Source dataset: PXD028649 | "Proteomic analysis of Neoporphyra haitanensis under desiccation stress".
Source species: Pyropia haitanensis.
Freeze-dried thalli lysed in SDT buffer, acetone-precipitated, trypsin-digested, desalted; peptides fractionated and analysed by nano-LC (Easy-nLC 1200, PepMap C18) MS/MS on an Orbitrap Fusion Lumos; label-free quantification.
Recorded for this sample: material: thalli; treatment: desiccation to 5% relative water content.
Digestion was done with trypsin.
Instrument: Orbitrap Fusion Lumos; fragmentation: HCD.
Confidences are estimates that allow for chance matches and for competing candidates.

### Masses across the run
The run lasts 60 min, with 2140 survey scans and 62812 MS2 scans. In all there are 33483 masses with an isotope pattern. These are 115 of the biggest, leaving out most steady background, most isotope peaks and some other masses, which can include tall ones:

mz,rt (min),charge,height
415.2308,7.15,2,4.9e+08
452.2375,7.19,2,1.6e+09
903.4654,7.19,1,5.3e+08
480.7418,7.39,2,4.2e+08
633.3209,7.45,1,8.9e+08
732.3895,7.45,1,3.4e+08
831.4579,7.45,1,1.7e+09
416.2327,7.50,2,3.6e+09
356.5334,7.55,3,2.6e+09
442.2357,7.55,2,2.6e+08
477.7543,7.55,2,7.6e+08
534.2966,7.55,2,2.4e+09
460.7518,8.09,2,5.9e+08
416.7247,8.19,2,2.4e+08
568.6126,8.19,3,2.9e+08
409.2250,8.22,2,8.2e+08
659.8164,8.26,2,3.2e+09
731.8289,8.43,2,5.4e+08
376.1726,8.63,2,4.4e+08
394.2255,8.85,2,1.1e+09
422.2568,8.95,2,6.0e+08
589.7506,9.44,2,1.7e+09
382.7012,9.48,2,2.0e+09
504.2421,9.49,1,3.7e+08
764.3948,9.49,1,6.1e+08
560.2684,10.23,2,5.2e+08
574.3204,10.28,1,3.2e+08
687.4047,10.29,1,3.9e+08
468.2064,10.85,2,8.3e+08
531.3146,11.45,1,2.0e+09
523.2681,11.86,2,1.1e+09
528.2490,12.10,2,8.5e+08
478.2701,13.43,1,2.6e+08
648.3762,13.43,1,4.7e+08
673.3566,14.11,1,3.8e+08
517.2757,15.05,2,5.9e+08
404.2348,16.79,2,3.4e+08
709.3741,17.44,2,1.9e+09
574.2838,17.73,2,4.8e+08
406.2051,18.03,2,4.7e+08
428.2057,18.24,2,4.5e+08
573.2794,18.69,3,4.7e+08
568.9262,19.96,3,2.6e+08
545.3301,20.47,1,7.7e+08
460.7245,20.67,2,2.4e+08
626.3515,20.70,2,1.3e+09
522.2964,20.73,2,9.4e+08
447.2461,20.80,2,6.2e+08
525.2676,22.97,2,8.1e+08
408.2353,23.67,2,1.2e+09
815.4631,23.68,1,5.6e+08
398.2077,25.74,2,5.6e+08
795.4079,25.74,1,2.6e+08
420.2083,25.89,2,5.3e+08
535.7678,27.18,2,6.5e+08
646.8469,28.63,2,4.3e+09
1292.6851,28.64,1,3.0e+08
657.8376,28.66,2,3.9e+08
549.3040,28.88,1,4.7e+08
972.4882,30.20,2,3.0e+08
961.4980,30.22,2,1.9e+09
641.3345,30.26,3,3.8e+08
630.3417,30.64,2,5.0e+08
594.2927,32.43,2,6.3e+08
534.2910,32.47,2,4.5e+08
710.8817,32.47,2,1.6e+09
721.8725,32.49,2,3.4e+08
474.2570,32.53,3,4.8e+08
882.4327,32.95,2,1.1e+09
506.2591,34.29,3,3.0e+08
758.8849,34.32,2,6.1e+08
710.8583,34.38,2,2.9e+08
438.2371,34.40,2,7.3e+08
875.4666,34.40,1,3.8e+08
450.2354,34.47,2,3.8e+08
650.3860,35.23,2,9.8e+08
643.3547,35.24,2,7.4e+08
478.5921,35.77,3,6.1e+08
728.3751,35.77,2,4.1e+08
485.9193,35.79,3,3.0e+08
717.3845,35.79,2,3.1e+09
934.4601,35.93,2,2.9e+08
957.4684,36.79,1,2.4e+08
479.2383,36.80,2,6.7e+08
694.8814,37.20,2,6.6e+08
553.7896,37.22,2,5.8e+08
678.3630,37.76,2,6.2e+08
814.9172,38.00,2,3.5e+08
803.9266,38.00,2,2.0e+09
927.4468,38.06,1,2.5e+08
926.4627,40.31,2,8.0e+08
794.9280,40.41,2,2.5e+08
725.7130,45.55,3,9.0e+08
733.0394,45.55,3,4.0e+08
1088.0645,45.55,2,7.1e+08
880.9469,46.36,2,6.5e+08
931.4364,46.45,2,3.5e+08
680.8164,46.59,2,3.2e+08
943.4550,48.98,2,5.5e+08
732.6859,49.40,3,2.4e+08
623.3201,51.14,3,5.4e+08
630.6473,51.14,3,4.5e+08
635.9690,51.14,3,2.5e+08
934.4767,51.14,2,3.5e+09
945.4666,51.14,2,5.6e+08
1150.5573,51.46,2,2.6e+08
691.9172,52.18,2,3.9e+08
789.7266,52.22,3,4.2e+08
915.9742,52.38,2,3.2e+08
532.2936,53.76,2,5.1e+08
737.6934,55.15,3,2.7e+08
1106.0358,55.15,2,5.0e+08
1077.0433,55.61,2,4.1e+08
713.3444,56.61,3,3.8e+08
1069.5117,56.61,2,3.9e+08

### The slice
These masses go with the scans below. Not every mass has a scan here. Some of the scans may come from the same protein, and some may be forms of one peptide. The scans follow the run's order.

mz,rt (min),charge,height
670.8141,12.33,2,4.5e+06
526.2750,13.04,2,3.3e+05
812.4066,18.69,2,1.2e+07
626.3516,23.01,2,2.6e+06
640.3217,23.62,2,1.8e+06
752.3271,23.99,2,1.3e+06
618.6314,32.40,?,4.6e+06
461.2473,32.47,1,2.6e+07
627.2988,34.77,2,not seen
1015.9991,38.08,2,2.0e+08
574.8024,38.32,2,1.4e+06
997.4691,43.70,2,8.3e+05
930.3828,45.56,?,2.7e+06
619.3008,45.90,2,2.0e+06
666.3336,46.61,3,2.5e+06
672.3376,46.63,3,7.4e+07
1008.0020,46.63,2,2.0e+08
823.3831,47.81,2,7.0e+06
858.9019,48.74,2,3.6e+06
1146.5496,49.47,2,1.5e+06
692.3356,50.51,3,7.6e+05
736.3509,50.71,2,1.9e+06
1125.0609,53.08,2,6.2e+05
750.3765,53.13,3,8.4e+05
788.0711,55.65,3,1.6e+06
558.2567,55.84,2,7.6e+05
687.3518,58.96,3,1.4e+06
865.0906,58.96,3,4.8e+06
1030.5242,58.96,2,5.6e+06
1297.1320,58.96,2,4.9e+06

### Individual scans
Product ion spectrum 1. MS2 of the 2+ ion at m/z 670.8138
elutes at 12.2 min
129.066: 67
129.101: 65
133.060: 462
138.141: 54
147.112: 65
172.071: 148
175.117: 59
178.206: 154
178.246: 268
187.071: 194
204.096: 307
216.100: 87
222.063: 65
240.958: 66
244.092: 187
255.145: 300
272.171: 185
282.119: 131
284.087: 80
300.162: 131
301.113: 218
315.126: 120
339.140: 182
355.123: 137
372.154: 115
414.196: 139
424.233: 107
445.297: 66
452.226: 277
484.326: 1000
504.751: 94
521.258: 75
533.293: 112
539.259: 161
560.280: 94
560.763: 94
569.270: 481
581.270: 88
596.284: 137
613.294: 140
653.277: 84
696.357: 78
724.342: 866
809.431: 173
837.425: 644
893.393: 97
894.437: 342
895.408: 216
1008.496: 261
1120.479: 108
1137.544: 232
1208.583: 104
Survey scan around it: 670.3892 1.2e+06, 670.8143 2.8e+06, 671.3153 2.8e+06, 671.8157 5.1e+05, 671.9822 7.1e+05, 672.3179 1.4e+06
Peak identities: 133.06 is y1 +N | 204.10 is y2 +A | 282.12 is b3 +GSH | 339.14 is b4 +G | 452.23 is b5 +L | 539.26 is b6 +S | 596.28 is b7 +G | 724.34 is b8 +Q | 837.43 is b9 +I | 894.44 is b10 +G | 1008.50 is b11 +N | 504.75 is b11++ | 1137.54 is b12 +E | 569.27 is b12++ | 1208.58 is b13 +A | 187.07 is y2-NH3 | 315.13 is y3-H2O | 1120.48 is b12-NH3 | 560.76 is b12-NH3++ | 424.23 is a5 | 809.43 is a9 | 172.07 is int GN | 216.10 is int NE-CO | 244.09 is int NE | 301.11 is int GNE | 372.15 is int GNEA
Top hit: GSHGLSGQIGNEAN
How sure: 99%
From: C-phycocyanin alpha chain (cpcA, Q1XDA9, Pyropia yezoensis)

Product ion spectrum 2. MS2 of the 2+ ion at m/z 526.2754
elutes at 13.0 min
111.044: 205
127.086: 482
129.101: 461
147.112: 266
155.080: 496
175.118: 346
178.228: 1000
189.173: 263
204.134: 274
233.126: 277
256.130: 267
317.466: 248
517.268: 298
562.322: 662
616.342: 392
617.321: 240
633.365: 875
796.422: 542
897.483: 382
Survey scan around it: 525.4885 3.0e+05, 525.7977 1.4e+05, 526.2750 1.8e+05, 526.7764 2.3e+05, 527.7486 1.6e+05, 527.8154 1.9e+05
Peak identities: 147.11 is y1 +K | 204.13 is y2 +G | 562.32 is y6 | 633.37 is y7 +A | 796.42 is y8 +Y | 897.48 is y9 +T | 155.08 is b2 +GP | 256.13 is b3 +T | 129.10 is y1-H2O | 616.34 is y7-NH3 | 127.09 is a2 | 517.27 is precursor-H2O++
Top hit: GPTYASSAIGK
How sure: 99%
From: C-phycocyanin alpha chain (cpcA, Q1XDA9, Pyropia yezoensis)

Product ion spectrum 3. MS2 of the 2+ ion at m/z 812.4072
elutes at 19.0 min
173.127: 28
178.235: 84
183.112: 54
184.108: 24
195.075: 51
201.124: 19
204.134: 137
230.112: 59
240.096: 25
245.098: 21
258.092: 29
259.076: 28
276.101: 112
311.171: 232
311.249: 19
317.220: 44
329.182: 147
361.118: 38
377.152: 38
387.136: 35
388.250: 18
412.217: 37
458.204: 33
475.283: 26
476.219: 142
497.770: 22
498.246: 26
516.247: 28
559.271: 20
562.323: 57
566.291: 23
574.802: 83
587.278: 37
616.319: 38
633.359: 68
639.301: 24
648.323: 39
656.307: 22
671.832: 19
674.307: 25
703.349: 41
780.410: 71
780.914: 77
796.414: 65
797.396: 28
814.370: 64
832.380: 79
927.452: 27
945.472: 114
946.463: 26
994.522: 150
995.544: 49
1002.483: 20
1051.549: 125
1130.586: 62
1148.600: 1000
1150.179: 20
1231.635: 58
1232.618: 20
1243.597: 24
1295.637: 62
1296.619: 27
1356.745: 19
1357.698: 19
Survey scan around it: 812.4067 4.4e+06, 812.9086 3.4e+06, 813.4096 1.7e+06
Against scan 2, this peptide measures about 572.26 Da heavier. The peaks in common include scan 2's y2, y6, y7 and y8.
Peak identities: 204.13 is y2 +GK | 317.22 is y3 +I | 388.25 is y4 +A | 475.28 is y5 +S | 562.32 is y6 +S | 633.36 is y7 +A | 796.41 is y8 +Y | 994.52 is y10 +PT | 497.77 is y10++ | 1051.55 is y11 +G | 1148.60 is y12 +P | 574.80 is y12++ | 1295.64 is y13 +M(ox) | 648.32 is y13++ | 201.12 is b2 +VT | 329.18 is b3 +Q | 476.22 is b4 +M(ox) | 1130.59 is y12-H2O | 566.29 is y12-NH3++ | 1231.64 is y13-CH4SO | 616.32 is y13-CH4SO++ | 703.35 is y14-H2O++ | 183.11 is b2-H2O | 311.17 is b3-H2O | 458.20 is b4-H2O | 1243.60 is b13-CH4SO | 173.13 is a2 | 780.41 is precursor-CH4SO++ | 230.11 is int TQ | 245.10 is int M(ox)P | 276.10 is int QM(ox) | 377.15 is int TQM(ox) | 516.25 is int PGPTY | 780.91 is precursor-CH4SO++ M+1
Top hit: VTQM(ox)PGPTYASSAIGK
How sure: 99%
From: C-phycocyanin alpha chain (cpcA, Q1XDA9, Pyropia yezoensis)

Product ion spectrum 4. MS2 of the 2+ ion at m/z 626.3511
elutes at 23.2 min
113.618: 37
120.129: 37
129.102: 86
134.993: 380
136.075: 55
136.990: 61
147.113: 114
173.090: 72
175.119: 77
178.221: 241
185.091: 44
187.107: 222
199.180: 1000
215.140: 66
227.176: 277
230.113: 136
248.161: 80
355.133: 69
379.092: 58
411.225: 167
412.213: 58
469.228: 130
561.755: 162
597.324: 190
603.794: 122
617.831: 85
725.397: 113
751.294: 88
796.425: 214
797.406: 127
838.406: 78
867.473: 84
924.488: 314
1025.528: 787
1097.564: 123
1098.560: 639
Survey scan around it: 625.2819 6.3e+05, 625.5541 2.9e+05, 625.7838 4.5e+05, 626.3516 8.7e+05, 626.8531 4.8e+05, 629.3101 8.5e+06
Peak identities: 147.11 is y1 +K | 248.16 is y2 +T | 411.23 is y3 +Y | 597.32 is y5 +SV | 725.40 is y6 +Q | 796.43 is y7 +A | 867.47 is y8 +A | 924.49 is y9 +G | 1025.53 is y10 +T | 227.18 is b2 +LI | 129.10 is y1-H2O | 199.18 is a2 | 617.83 is precursor-NH3++ | 187.11 is int SV | 215.14 is int IT | 230.11 is int TGA | 136.08 is imm(Y)
Top hit: LITGAAQSVYTK
How sure: 99%
From: C-phycocyanin alpha chain (cpcA, Q1XDA9, Pyropia yezoensis)

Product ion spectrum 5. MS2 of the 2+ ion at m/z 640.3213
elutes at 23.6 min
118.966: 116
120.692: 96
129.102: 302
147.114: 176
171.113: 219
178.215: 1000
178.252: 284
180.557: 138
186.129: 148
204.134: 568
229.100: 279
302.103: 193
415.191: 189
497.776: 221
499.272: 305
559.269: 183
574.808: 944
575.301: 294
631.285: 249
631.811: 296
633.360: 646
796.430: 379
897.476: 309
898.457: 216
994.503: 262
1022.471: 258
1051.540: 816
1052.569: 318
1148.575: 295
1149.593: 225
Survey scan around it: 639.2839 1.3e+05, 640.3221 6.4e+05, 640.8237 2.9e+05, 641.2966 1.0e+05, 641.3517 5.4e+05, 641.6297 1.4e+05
Compared with scan 2, the neutral mass is about 228.09 Da heavier. Shared peaks include scan 2's y1, y2, y7, y8 and y9.
Peak identities: 147.11 is y1 +K | 204.13 is y2 +G | 633.36 is y7 | 796.43 is y8 +Y | 897.48 is y9 +T | 994.50 is y10 +P | 1051.54 is y11 +G | 1148.58 is y12 +P | 574.81 is y12++ | 229.10 is b2 +MP | 129.10 is y1-H2O | 631.81 is precursor-NH3++ | 171.11 is int IG
Top hit: MPGPTYASSAIGK
How sure: 99%
From: C-phycocyanin alpha chain (cpcA, Q1XDA9, Pyropia yezoensis)

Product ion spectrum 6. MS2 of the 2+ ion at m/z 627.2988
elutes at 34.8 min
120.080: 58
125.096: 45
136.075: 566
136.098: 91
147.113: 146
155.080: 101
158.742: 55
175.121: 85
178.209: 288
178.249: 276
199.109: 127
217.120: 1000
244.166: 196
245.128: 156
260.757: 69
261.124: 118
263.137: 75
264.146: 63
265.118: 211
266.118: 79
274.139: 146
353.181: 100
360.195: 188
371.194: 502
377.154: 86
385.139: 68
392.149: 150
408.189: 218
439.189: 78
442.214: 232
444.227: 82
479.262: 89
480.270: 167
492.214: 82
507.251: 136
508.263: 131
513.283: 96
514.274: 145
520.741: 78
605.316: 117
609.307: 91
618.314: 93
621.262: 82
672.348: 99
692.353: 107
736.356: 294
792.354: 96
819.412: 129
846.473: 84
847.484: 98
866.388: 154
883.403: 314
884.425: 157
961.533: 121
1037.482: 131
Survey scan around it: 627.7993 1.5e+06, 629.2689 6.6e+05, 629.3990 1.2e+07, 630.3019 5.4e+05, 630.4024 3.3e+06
Peak identities: 217.12 is y2 +PT | 274.14 is y3 +G | 371.19 is y4 +P | 245.13 is b2 +FP | 408.19 is b3 +Y | 507.25 is b4 +V | 736.36 is b6 +TQ | 883.40 is b7 +M(ox) | 1037.48 is b9 +PG | 199.11 is y2-H2O | 353.18 is y4-H2O | 866.39 is b7-NH3 | 479.26 is a4 | 155.08 is int PG | 261.12 is int PY | 263.14 is int YV | 120.08 is imm(F) | 136.08 is imm(Y)
Top hit: FPYVTQM(ox)PGPT
How sure: 99%
From: C-phycocyanin alpha chain (cpcA, Q1XDA9, Pyropia yezoensis)

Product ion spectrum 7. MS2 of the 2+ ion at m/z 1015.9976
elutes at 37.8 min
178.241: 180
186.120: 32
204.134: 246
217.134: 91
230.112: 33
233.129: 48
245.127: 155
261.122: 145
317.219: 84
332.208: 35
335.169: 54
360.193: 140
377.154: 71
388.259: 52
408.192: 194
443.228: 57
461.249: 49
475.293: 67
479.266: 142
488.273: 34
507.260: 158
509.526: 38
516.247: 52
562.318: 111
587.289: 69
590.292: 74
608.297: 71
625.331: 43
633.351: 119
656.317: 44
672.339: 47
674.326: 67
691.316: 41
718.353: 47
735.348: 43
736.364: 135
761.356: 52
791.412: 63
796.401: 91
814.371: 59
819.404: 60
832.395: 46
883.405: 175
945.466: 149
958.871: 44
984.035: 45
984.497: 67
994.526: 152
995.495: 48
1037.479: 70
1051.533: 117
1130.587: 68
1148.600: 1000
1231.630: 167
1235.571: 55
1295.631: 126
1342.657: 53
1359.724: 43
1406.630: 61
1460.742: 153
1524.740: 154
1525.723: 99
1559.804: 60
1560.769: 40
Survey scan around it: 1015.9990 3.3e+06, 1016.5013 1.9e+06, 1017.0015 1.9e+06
Relative to scan 3, the neutral mass is about 407.18 Da heavier. Recurring here: that scan's y4, y5, y6, y7, y10, y11, y12 and y13. Shifted by that mass: scan 3's b2 to 608.30 (b5 here), b3 to 736.36 (b6 here), b4 to 883.41 (b7 here).
Peak identities: 204.13 is y2 +GK | 317.22 is y3 +I | 388.26 is y4 +A | 475.29 is y5 +S | 562.32 is y6 +S | 633.35 is y7 +A | 994.53 is y10 +PTY | 1051.53 is y11 +G | 1148.60 is y12 +P | 1295.63 is y13 +M(ox) | 1524.74 is y15 +TQ | 245.13 is b2 +FP | 408.19 is b3 +Y | 507.26 is b4 +V | 608.30 is b5 +T | 736.36 is b6 +Q | 883.41 is b7 +M(ox) | 1037.48 is b9 +PG | 1235.57 is b11 +PT | 1130.59 is y12-H2O | 1231.63 is y13-CH4SO | 1460.74 is y15-CH4SO | 1559.80 is y16-CH4SO | 590.29 is b5-H2O | 718.35 is b6-H2O | 819.40 is b7-CH4SO | 217.13 is a2 | 479.27 is a4 | 230.11 is int TQ | 233.13 is int PY-CO | 261.12 is int PY | 360.19 is int PYV | 516.25 is int PGPTY
Top hit: FPYVTQM(ox)PGPTYASSAIGK
How sure: 99%
From: C-phycocyanin alpha chain (cpcA, Q1XDA9, Pyropia yezoensis)

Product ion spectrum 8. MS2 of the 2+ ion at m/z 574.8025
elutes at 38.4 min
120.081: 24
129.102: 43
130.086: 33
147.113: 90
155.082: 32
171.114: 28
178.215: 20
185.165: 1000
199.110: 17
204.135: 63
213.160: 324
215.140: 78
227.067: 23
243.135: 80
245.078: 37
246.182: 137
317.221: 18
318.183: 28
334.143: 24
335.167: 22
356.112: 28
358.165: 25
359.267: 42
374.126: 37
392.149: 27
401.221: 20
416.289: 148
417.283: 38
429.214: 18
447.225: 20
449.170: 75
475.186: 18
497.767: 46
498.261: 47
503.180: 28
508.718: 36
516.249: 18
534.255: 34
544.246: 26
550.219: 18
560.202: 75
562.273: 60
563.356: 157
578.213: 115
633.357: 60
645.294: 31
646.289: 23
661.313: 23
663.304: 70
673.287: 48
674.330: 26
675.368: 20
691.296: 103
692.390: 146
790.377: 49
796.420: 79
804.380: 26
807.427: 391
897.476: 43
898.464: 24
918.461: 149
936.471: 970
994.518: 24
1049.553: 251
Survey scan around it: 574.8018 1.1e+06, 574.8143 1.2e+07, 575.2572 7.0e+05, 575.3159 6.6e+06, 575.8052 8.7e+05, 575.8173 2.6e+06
Compared with scan 2, the neutral mass is about 97.05 Da heavier. The peaks in common include that scan's y1, y2, y7, y8 and y9.
Peak identities: 147.11 is y1 +K | 204.14 is y2 +G | 317.22 is y3 +I | 633.36 is y7 | 796.42 is y8 +Y | 897.48 is y9 +T | 994.52 is y10 +P | 497.77 is y10++ | 155.08 is b2 +PG | 516.25 is b5 +PTY | 129.10 is y1-H2O | 130.09 is y1-NH3 | 335.17 is b4-H2O
Top hit: PGPTYASSAIGK
How sure: 90%
From: C-phycocyanin alpha chain (cpcA, Q1XDA9, Pyropia yezoensis)

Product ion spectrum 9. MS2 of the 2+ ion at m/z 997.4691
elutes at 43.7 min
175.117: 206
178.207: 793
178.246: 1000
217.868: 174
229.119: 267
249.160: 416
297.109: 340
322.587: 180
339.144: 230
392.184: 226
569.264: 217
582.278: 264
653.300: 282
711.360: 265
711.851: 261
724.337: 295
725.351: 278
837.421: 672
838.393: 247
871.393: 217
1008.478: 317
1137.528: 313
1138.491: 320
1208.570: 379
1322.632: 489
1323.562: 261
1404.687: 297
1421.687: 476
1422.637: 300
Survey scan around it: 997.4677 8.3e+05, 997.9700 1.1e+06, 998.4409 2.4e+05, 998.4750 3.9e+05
Compared with scan 1, the neutral mass is about 653.31 Da heavier. Recurring here: scan 1's b4, b8, b9, b11, b12, b12++ and b13.
Peak identities: 297.11 is y2 +DY | 339.14 is b4 | 724.34 is b8 | 837.42 is b9 +I | 1008.48 is b11 +GN | 1137.53 is b12 +E | 569.26 is b12++ | 1208.57 is b13 +A | 1322.63 is b14 +N | 1421.69 is b15 +V | 392.18 is y3-H2O | 653.30 is b14-NH3++ | 229.12 is int LD
Top hit: GSHGLSGQIGNEANVYLDY
How sure: 99%
From: C-phycocyanin alpha chain (cpcA, Q1XDA9, Pyropia yezoensis)

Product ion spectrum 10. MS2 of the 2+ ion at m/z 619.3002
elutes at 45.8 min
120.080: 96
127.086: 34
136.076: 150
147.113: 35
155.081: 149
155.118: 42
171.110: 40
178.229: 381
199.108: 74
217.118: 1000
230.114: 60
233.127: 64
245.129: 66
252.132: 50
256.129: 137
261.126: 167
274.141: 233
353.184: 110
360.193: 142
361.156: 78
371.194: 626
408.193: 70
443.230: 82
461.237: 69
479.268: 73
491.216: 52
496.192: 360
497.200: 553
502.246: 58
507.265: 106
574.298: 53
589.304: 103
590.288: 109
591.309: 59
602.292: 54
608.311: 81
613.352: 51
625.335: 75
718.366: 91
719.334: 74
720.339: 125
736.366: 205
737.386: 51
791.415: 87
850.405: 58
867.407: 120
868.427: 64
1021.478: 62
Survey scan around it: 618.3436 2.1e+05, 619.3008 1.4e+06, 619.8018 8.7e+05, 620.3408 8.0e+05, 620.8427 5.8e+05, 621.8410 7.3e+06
Compared with scan 6, this peptide measures about 16.00 Da lighter. Shared peaks include scan 6's b2, b3, b6, y2, y3 and y4. Moved by the same mass: scan 6's b7 to 867.41, b9 to 1021.48.
Peak identities: 217.12 is y2 +PT | 274.14 is y3 +G | 371.19 is y4 +P | 245.13 is b2 +FP | 408.19 is b3 +Y | 507.27 is b4 +V | 608.31 is b5 +T | 736.37 is b6 +Q | 867.41 is b7 +M | 1021.48 is b9 +PG | 199.11 is y2-H2O | 256.13 is y3-H2O | 353.18 is y4-H2O | 718.37 is b6-H2O | 719.33 is b6-NH3 | 479.27 is a4 | 127.09 is int PG-CO | 155.08 is int PG | 230.11 is int TQ | 233.13 is int PY-CO | 252.13 is int PGP | 261.13 is int PY | 360.19 is int PYV | 361.16 is int TQM | 589.30 is int PYVTQ | 720.34 is int PYVTQM | 120.08 is imm(F) | 136.08 is imm(Y)
Top hit: FPYVTQMPGPT
How sure: 99%
From: C-phycocyanin alpha chain (cpcA, Q1XDA9, Pyropia yezoensis)

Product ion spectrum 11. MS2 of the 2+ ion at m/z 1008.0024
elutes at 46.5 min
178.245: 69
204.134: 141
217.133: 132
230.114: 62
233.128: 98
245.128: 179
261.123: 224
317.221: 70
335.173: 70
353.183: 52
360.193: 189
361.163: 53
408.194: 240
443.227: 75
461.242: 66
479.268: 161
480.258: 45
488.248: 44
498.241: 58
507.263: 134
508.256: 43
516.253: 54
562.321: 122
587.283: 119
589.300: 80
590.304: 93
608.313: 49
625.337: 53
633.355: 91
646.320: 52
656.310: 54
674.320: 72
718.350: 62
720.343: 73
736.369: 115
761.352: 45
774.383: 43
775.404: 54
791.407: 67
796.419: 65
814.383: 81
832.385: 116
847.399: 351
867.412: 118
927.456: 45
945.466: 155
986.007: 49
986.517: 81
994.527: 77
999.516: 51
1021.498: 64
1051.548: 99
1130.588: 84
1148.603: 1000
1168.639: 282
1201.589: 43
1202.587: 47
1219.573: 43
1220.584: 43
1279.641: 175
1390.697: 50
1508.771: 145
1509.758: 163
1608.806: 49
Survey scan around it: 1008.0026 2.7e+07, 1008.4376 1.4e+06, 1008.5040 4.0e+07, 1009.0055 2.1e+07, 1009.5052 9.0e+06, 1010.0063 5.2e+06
Compared with scan 7, the neutral mass is about 15.99 Da lighter. The peaks in common include scan 7's b6, y2, y3, y6, y7, y10, y11 and y12. Moved by the same mass: scan 7's b7 to 867.41, b9 to 1021.50, b11 to 1219.57, y13 to 1279.64, y15 to 1508.77.
Peak identities: 204.13 is y2 +GK | 317.22 is y3 +I | 562.32 is y6 +SSA | 633.36 is y7 +A | 796.42 is y8 +Y | 994.53 is y10 +PT | 1051.55 is y11 +G | 1148.60 is y12 +P | 1279.64 is y13 +M | 1508.77 is y15 +TQ | 245.13 is b2 +FP | 408.19 is b3 +Y | 507.26 is b4 +V | 608.31 is b5 +T | 736.37 is b6 +Q | 867.41 is b7 +M | 1021.50 is b9 +PG | 1219.57 is b11 +PT | 1130.59 is y12-H2O | 590.30 is b5-H2O | 718.35 is b6-H2O | 1201.59 is b11-H2O | 217.13 is a2 | 479.27 is a4 | 230.11 is int TQ | 233.13 is int PY-CO | 261.12 is int PY | 353.18 is int PGPT | 360.19 is int PYV | 461.24 is int PYVT | 587.28 is int PGPTYA | 589.30 is int PYVTQ | 720.34 is int PYVTQM | 1202.59 is b11-H2O M+1 | 1220.58 is b11 M+1
Top hit: FPYVTQMPGPTYASSAIGK
How sure: 99%
From: C-phycocyanin alpha chain (cpcA, Q1XDA9, Pyropia yezoensis)

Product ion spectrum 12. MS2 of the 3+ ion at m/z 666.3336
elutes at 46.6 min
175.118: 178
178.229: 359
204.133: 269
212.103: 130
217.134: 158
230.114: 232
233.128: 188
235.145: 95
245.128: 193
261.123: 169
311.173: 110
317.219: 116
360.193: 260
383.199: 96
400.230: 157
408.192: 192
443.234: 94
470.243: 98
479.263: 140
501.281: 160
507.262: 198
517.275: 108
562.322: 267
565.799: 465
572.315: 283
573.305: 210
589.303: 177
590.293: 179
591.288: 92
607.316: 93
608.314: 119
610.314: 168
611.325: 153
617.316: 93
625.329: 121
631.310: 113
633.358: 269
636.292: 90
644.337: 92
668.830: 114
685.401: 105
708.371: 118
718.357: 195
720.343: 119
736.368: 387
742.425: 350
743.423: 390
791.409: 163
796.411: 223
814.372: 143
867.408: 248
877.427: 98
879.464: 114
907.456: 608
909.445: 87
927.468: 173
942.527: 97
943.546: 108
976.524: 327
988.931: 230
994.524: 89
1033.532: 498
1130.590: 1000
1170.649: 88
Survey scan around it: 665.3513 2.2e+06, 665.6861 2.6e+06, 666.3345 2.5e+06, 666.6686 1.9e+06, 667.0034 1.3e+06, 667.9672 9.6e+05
Against scan 11, the neutral mass is about 18.01 Da lighter. The peaks in common include that scan's b5, b6, b7, y2, y3, y6, y7 and y8. Shifted by that mass: scan 11's y10 to 976.52, y11 to 1033.53, y12 to 1130.59.
Peak identities: 204.13 is y2 +GK | 317.22 is y3 +I | 562.32 is y6 +SSA | 633.36 is y7 +A | 796.41 is y8 +Y | 879.46 is y9 +T(-h2o) | 976.52 is y10 +P | 1033.53 is y11 +G | 517.28 is y11++ | 1130.59 is y12 +P | 565.80 is y12++ | 631.31 is y13++ +M | 245.13 is b2 +FP | 408.19 is b3 +Y | 507.26 is b4 +V | 608.31 is b5 +T | 736.37 is b6 +Q | 867.41 is b7 +M | 590.29 is b5-H2O | 718.36 is b6-H2O | 217.13 is a2 | 479.26 is a4 | 708.37 is a6 | 212.10 is int TQ-H2O | 230.11 is int TQ | 233.13 is int PY-CO | 261.12 is int PY | 360.19 is int PYV | 589.30 is int PYVTQ | 720.34 is int PYVTQM
Top hit: FPYVTQMPGPT(-h2o)YASSAIGK
How sure: 85%
From: C-phycocyanin alpha chain (cpcA, Q1XDA9, Pyropia yezoensis)

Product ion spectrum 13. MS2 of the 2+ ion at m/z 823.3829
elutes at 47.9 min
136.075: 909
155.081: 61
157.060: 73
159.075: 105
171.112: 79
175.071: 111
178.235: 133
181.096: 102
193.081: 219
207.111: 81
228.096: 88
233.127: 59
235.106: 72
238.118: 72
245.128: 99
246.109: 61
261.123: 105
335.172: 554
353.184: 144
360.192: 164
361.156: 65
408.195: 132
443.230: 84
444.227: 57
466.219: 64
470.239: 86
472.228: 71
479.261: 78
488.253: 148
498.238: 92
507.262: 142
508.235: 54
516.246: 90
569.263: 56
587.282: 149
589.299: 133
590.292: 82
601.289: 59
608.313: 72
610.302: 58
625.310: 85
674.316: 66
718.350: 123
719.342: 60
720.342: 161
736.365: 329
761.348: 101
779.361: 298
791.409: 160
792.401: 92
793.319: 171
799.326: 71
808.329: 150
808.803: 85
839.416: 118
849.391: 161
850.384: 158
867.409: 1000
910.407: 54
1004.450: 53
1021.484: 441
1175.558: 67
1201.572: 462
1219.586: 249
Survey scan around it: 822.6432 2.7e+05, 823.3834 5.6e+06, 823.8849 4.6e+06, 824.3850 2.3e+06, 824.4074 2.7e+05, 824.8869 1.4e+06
Relative to scan 11, this peptide measures about 369.24 Da lighter. The peaks in common include scan 11's b2, b3, b4, b5, b6, b7, b9 and b11. Shifted by that mass: that scan's y6 to 193.08 (y2 here), y12 to 779.36 (y8 here), y13 to 910.41 (y9 here).
Peak identities: 193.08 is y2 +SS | 779.36 is y8 | 910.41 is y9 +M | 245.13 is b2 +FP | 408.20 is b3 +Y | 507.26 is b4 +V | 608.31 is b5 +T | 736.37 is b6 +Q | 867.41 is b7 +M | 1021.48 is b9 +PG | 1219.59 is b11 +PT | 175.07 is y2-H2O | 246.11 is y3-H2O | 761.35 is y8-H2O | 590.29 is b5-H2O | 718.35 is b6-H2O | 719.34 is b6-NH3 | 849.39 is b7-H2O | 850.38 is b7-NH3 | 1004.45 is b9-NH3 | 1201.57 is b11-H2O | 839.42 is a7 | 155.08 is int PG | 159.08 is int AS | 207.11 is int YA-CO | 233.13 is int PY-CO | 235.11 is int YA | 261.12 is int PY | 353.18 is int PGPT | 360.19 is int PYV | 361.16 is int TQM | 516.25 is int PGPTY | 587.28 is int PGPTYA | 589.30 is int PYVTQ | 720.34 is int PYVTQM | 136.08 is imm(Y)
Top hit: FPYVTQMPGPTYASS
How sure: 99%
From: C-phycocyanin alpha chain (cpcA, Q1XDA9, Pyropia yezoensis)

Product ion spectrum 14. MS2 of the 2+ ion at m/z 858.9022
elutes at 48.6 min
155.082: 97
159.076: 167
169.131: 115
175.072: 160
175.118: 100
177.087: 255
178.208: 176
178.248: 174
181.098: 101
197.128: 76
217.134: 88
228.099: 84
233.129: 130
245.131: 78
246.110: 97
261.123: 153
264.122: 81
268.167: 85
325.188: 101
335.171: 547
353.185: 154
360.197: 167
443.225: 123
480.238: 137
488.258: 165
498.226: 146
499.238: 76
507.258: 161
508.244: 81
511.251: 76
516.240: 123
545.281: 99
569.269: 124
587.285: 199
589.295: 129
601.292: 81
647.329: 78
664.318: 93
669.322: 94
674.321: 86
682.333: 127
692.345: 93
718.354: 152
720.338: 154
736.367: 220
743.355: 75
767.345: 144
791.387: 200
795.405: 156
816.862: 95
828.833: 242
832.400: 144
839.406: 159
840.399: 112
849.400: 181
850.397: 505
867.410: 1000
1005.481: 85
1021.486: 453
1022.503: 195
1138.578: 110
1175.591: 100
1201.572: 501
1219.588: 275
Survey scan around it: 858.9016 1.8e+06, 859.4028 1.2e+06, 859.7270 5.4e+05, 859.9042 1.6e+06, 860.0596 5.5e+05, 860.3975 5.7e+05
Compared with scan 13, the neutral mass is about 71.04 Da heavier. Recurring here: scan 13's b2, b4, b6, b7, b9 and b11. Shifted by that mass: that scan's y2 to 264.12 (y3 here), y8 to 850.40 (y9 here).
Peak identities: 177.09 is y2 +SA | 264.12 is y3 +S | 498.23 is y5 +YA | 850.40 is y9 | 245.13 is b2 +FP | 507.26 is b4 +YV | 736.37 is b6 +TQ | 867.41 is b7 +M | 1021.49 is b9 +PG | 1219.59 is b11 +PT | 159.08 is y2-H2O | 246.11 is y3-H2O | 718.35 is b6-H2O | 849.40 is b7-H2O | 1201.57 is b11-H2O | 217.13 is a2 | 155.08 is int PG | 175.07 is int SS | 233.13 is int PY-CO | 261.12 is int PY | 353.19 is int PGPT | 587.29 is int PGPTYA | 720.34 is int PYVTQM
Top hit: FPYVTQMPGPTYASSA
How sure: 99%
From: C-phycocyanin alpha chain (cpcA, Q1XDA9, Pyropia yezoensis)

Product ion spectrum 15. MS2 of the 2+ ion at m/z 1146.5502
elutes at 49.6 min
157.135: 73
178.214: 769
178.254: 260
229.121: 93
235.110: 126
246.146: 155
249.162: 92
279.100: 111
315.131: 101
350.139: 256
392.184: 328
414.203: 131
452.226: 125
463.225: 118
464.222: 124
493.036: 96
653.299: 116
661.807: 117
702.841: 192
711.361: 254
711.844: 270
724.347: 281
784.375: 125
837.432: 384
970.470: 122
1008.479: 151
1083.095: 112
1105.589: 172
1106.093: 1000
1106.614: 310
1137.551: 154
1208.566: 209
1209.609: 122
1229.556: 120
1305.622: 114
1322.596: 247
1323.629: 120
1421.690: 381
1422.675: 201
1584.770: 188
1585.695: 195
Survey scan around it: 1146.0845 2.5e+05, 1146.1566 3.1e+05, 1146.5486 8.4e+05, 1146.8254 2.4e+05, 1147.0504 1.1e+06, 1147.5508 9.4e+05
Compared with scan 9, this peptide measures about 298.16 Da heavier. Shared peaks include scan 9's b8, b9, b11, b13 and b15.
Peak identities: 246.15 is y2 +IN | 970.47 is y8 | 452.23 is b5 | 724.35 is b8 +SGQ | 837.43 is b9 +I | 1008.48 is b11 +GN | 1208.57 is b13 +EA | 1322.60 is b14 +N | 661.81 is b14++ | 1421.69 is b15 +V | 1584.77 is b16 +Y | 229.12 is y2-NH3 | 463.23 is y4-NH3 | 653.30 is b14-NH3++ | 702.84 is b15-NH3++ | 784.38 is b16-NH3++ | 1137.55 is precursor-H2O++ | 315.13 is int NEA | 392.18 is int YLD
Top hit: GSHGLSGQIGNEANVYLDYAIN
How sure: 90%
From: C-phycocyanin alpha chain (cpcA, Q1XDA9, Pyropia yezoensis)

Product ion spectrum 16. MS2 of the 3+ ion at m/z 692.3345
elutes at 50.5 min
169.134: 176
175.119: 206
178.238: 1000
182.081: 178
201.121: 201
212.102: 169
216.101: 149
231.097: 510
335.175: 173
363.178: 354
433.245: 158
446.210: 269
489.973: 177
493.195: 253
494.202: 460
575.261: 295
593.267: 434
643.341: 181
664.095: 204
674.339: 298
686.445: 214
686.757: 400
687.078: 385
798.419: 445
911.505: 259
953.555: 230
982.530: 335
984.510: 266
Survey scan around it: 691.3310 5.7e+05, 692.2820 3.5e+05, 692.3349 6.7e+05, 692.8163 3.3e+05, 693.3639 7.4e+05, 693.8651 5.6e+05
Peak identities: none
Top hit: unknown

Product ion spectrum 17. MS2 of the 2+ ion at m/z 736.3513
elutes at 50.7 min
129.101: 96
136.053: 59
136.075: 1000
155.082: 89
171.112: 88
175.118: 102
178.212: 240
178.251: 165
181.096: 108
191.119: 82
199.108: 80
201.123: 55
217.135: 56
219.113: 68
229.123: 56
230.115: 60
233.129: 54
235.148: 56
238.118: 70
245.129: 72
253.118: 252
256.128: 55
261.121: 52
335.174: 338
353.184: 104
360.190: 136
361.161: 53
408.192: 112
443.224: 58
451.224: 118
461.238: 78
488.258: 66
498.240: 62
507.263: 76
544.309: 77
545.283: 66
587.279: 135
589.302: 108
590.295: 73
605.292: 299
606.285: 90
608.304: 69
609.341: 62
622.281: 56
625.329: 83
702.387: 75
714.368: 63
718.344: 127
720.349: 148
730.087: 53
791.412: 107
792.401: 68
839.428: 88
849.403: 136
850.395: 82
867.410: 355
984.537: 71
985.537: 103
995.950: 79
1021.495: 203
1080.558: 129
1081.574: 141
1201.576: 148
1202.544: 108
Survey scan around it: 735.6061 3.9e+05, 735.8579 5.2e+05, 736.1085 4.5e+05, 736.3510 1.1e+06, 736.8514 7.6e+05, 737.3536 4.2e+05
Relative to scan 13, the neutral mass is about 174.06 Da lighter. Recurring here: that scan's b2, b3, b4, b5, b7 and b9. Moved by the same mass: that scan's y8 to 605.29 (y6 here).
Peak identities: 253.12 is y2 +YA | 451.22 is y4 +PT | 605.29 is y6 +PG | 245.13 is b2 +FP | 408.19 is b3 +Y | 507.26 is b4 +V | 608.30 is b5 +T | 867.41 is b7 +QM | 1021.50 is b9 +PG | 587.28 is y6-H2O | 590.30 is b5-H2O | 849.40 is b7-H2O | 1201.58 is b11-H2O | 1202.54 is b11-NH3 | 217.14 is a2 | 155.08 is int PG | 171.11 is int PT-CO | 181.10 is int PT-H2O | 199.11 is int PT | 201.12 is int VT | 230.12 is int TQ | 238.12 is int GPT-H2O | 256.13 is int GPT | 353.18 is int PGPT | 360.19 is int PYV | 461.24 is int PYVT | 589.30 is int PYVTQ | 136.08 is imm(Y)
Top hit: FPYVTQMPGPTYA
How sure: 99%
From: C-phycocyanin alpha chain (cpcA, Q1XDA9, Pyropia yezoensis)

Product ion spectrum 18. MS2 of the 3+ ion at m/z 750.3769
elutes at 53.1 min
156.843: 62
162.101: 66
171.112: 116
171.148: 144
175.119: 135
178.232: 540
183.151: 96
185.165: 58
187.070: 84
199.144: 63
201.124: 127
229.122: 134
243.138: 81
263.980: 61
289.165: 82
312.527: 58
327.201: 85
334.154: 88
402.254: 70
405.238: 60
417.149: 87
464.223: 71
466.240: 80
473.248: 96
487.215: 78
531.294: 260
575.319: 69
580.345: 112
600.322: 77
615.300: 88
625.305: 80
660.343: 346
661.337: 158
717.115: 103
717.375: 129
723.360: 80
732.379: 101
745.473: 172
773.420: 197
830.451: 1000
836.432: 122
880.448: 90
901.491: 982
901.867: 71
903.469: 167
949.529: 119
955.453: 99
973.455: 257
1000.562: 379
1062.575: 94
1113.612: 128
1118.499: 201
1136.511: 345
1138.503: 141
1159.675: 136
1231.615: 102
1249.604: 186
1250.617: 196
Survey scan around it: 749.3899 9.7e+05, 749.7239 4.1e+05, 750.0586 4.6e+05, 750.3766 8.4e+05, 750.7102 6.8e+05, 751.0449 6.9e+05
Peak identities: 175.12 is y1 +R | 289.17 is y2 +N | 402.25 is y3 +I | 531.29 is y4 +E | 660.34 is y5 +E | 773.42 is y6 +L | 830.45 is y7 +G | 901.49 is y8 +A | 1000.56 is y9 +V | 1113.61 is y10 +L | 199.14 is b2 +VV | 327.20 is b4 +GA | 973.46 is b10 | 1136.51 is b11 +Y | 1249.60 is b12 +L | 1118.50 is b11-H2O | 171.15 is a2 | 243.14 is int LE | 417.15 is int GPM(ox)D | 1250.62 is b12 M+1
Top hit: VVGATGPM(ox)DEYLVAGLEEINR
How sure: 99%
From: C-phycocyanin alpha chain (cpcA, Q1XDA9, Pyropia yezoensis)

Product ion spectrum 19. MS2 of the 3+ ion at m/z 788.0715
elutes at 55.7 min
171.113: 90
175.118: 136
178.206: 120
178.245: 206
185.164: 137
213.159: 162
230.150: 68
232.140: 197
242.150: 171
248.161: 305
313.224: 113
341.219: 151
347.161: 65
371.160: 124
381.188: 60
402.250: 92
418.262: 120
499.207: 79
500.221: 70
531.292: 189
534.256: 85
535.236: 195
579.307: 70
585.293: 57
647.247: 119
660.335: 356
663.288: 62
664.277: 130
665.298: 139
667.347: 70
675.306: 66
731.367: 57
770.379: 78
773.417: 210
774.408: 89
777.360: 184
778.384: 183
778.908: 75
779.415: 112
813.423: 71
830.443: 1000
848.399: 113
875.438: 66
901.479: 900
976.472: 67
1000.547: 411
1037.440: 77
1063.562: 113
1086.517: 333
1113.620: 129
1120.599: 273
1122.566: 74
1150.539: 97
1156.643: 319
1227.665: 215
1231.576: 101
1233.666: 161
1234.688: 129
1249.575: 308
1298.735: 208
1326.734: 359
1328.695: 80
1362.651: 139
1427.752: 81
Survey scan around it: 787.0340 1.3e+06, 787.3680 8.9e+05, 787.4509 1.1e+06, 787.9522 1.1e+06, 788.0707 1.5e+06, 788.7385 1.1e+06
Relative to scan 18, this peptide measures about 113.08 Da heavier. Shared peaks include that scan's y3, y4, y5, y6, y7, y8, y9 and y10. Shifted by that mass: scan 18's b10 to 1086.52 (b11 here), b11 to 1249.58 (b12 here).
Peak identities: 175.12 is y1 +R | 402.25 is y3 +IN | 531.29 is y4 +E | 660.34 is y5 +E | 773.42 is y6 +L | 830.44 is y7 +G | 901.48 is y8 +A | 1000.55 is y9 +V | 1113.62 is y10 +L | 213.16 is b2 +LV | 1086.52 is b11 | 1249.58 is b12 +Y | 1362.65 is b13 +L | 813.42 is y7-NH3 | 1231.58 is b12-H2O | 185.16 is a2 | 171.11 is int VA | 242.15 is int AGL | 341.22 is int LVAG
Top hit: LVVGATGPM(ox)DEYLVAGLEEINR
How sure: 99%
From: C-phycocyanin alpha chain (cpcA, Q1XDA9, Pyropia yezoensis)

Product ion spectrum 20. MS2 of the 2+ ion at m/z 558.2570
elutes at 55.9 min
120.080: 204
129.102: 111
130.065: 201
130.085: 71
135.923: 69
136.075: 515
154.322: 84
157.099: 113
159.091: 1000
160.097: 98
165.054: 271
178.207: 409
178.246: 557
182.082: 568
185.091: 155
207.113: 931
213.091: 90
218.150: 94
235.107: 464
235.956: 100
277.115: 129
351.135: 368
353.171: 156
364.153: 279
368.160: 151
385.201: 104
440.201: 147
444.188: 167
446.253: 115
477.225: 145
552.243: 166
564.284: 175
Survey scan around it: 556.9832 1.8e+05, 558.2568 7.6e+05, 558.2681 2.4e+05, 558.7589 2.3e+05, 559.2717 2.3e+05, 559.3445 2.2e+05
Peak identities: 182.08 is y1 +Y | 368.16 is y2 +W | 552.24 is y4 +PS | 235.11 is b2 +SF | 364.15 is b3 +E | 477.23 is b4 +L | 207.11 is a2 | 157.10 is int SP-CO | 185.09 is int SP | 277.12 is int FE | 120.08 is imm(F) | 136.08 is imm(Y) | 159.09 is imm(W) | 160.10 is imm(W) M+1
Top hit: SFELSPSWY
How sure: 99%
From: C-phycocyanin alpha chain (cpcA, Q1XDA9, Pyropia yezoensis)

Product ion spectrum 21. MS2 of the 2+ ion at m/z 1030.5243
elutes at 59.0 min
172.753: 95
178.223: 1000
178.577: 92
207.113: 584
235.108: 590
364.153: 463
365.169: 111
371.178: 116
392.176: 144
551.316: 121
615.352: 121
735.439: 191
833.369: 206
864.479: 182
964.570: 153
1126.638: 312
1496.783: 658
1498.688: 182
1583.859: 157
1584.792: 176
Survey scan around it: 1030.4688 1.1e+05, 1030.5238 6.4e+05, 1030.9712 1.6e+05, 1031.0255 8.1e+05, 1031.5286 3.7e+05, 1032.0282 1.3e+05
Relative to scan 20, this peptide measures about 944.53 Da heavier. Recurring here: that scan's b2 and b3. Moved by the same mass: scan 20's y4 to 1496.78 (y12 here).
Peak identities: 551.32 is y4 | 735.44 is y6 +AL | 864.48 is y7 +E | 1496.78 is y12 | 235.11 is b2 +SF | 364.15 is b3 +E | 207.11 is a2
Top hit: SFELSPSWYVEALQYIK
How sure: 90%
From: C-phycocyanin alpha chain (cpcA, Q1XDA9, Pyropia yezoensis)

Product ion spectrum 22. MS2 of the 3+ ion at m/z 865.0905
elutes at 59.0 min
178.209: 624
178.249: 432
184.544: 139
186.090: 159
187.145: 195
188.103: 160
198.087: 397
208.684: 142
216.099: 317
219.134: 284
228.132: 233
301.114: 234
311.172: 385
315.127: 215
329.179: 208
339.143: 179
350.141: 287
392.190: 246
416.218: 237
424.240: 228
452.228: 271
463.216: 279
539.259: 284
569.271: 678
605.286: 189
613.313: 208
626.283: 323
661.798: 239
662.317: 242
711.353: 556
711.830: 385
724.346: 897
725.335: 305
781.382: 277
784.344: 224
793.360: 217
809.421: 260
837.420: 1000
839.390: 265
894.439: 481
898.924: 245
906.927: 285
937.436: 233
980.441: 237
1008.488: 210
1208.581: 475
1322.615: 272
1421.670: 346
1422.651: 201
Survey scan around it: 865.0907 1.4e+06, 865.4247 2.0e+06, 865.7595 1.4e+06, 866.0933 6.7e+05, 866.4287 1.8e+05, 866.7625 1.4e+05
Against scan 15, this peptide measures about 301.16 Da heavier. The peaks in common include scan 15's b5, b8, b9, b11, b13, b14, b14++ and b15.
Peak identities: 219.13 is y2 +LS | 339.14 is b4 | 452.23 is b5 +L | 539.26 is b6 +S | 724.35 is b8 +GQ | 837.42 is b9 +I | 894.44 is b10 +G | 1008.49 is b11 +N | 569.27 is b12++ +E | 1208.58 is b13 +A | 1322.62 is b14 +N | 661.80 is b14++ | 1421.67 is b15 +V | 711.35 is b15++ | 906.93 is b18++ +YLD | 416.22 is y4-H2O | 186.09 is int GQ | 188.10 is int NT-CO | 198.09 is int NT-H2O | 216.10 is int NT | 301.11 is int GNE
Top hit: GSHGLSGQIGNEANVYLDYAINTLS
How sure: 99%
From: C-phycocyanin alpha chain (cpcA, Q1XDA9, Pyropia yezoensis)

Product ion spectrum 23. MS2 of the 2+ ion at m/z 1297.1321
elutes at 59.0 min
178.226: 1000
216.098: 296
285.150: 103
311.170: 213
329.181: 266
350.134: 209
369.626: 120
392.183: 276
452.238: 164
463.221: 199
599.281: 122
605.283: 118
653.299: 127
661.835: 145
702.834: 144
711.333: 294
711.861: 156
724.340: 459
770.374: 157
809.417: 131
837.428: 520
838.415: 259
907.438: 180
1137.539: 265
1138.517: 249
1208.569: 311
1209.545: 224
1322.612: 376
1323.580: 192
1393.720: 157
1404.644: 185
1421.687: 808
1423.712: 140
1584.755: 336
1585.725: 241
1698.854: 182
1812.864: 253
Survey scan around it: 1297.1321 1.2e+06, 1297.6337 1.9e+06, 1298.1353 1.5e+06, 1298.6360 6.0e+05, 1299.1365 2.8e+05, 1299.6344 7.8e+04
The same neutral mass as scan 22, at another charge and at about the same time. The peaks in common include that scan's b8, b9, b13, b14 and b15.
Peak identities: 724.34 is b8 | 837.43 is b9 +I | 1137.54 is b12 +GNE | 1208.57 is b13 +A | 1322.61 is b14 +N | 1421.69 is b15 +V | 1584.76 is b16 +Y | 1812.86 is b18 +LD | 653.30 is b14-NH3++ | 1404.64 is b15-NH3 | 702.83 is b15-NH3++ | 216.10 is int NT | 392.18 is int YLD | 463.22 is int LDYA
Top hit: GSHGLSGQIGNEANVYLDYAINTLS
How sure: 90%
From: C-phycocyanin alpha chain (cpcA, Q1XDA9, Pyropia yezoensis)

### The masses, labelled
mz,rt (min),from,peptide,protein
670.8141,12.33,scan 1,GSHGLSGQIGNEAN,cpcA
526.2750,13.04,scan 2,GPTYASSAIGK,cpcA
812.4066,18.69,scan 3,VTQM(ox)PGPTYASSAIGK,cpcA
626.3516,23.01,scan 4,LITGAAQSVYTK,cpcA
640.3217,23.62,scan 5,MPGPTYASSAIGK,cpcA
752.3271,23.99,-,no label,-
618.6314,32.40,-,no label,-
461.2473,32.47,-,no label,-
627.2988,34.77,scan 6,FPYVTQM(ox)PGPT,cpcA
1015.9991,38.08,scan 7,FPYVTQM(ox)PGPTYASSAIGK,cpcA
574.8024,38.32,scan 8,PGPTYASSAIGK,cpcA
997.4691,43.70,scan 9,GSHGLSGQIGNEANVYLDY,cpcA
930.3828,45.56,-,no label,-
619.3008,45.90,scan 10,FPYVTQMPGPT,cpcA
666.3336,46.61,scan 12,FPYVTQMPGPT(-h2o)YASSAIGK,cpcA
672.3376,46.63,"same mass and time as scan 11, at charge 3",FPYVTQMPGPTYASSAIGK,cpcA
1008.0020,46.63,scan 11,FPYVTQMPGPTYASSAIGK,cpcA
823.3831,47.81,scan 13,FPYVTQMPGPTYASS,cpcA
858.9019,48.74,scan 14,FPYVTQMPGPTYASSA,cpcA
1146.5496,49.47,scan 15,GSHGLSGQIGNEANVYLDYAIN,cpcA
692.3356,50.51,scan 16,no label,-
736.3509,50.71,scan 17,FPYVTQMPGPTYA,cpcA
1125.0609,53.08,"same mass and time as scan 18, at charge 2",VVGATGPM(ox)DEYLVAGLEEINR,cpcA
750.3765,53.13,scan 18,VVGATGPM(ox)DEYLVAGLEEINR,cpcA
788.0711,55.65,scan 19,LVVGATGPM(ox)DEYLVAGLEEINR,cpcA
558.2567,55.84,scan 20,SFELSPSWY,cpcA
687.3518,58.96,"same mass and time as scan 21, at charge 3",SFELSPSWYVEALQYIK,cpcA
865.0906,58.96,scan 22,GSHGLSGQIGNEANVYLDYAINTLS,cpcA
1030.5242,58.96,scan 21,SFELSPSWYVEALQYIK,cpcA
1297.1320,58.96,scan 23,GSHGLSGQIGNEANVYLDYAINTLS,cpcA

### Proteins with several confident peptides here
- Scans 1, 2, 3, 4, 5, 6, 7, 8, 9, 10, 11, 12, 13, 14, 15, 17, 18, 19, 20, 21, 22 and 23: 18 peptides of C-phycocyanin alpha chain (cpcA, Q1XDA9, Pyropia yezoensis). These scans cover residues 51-81 and 99-162 of its 162 residues.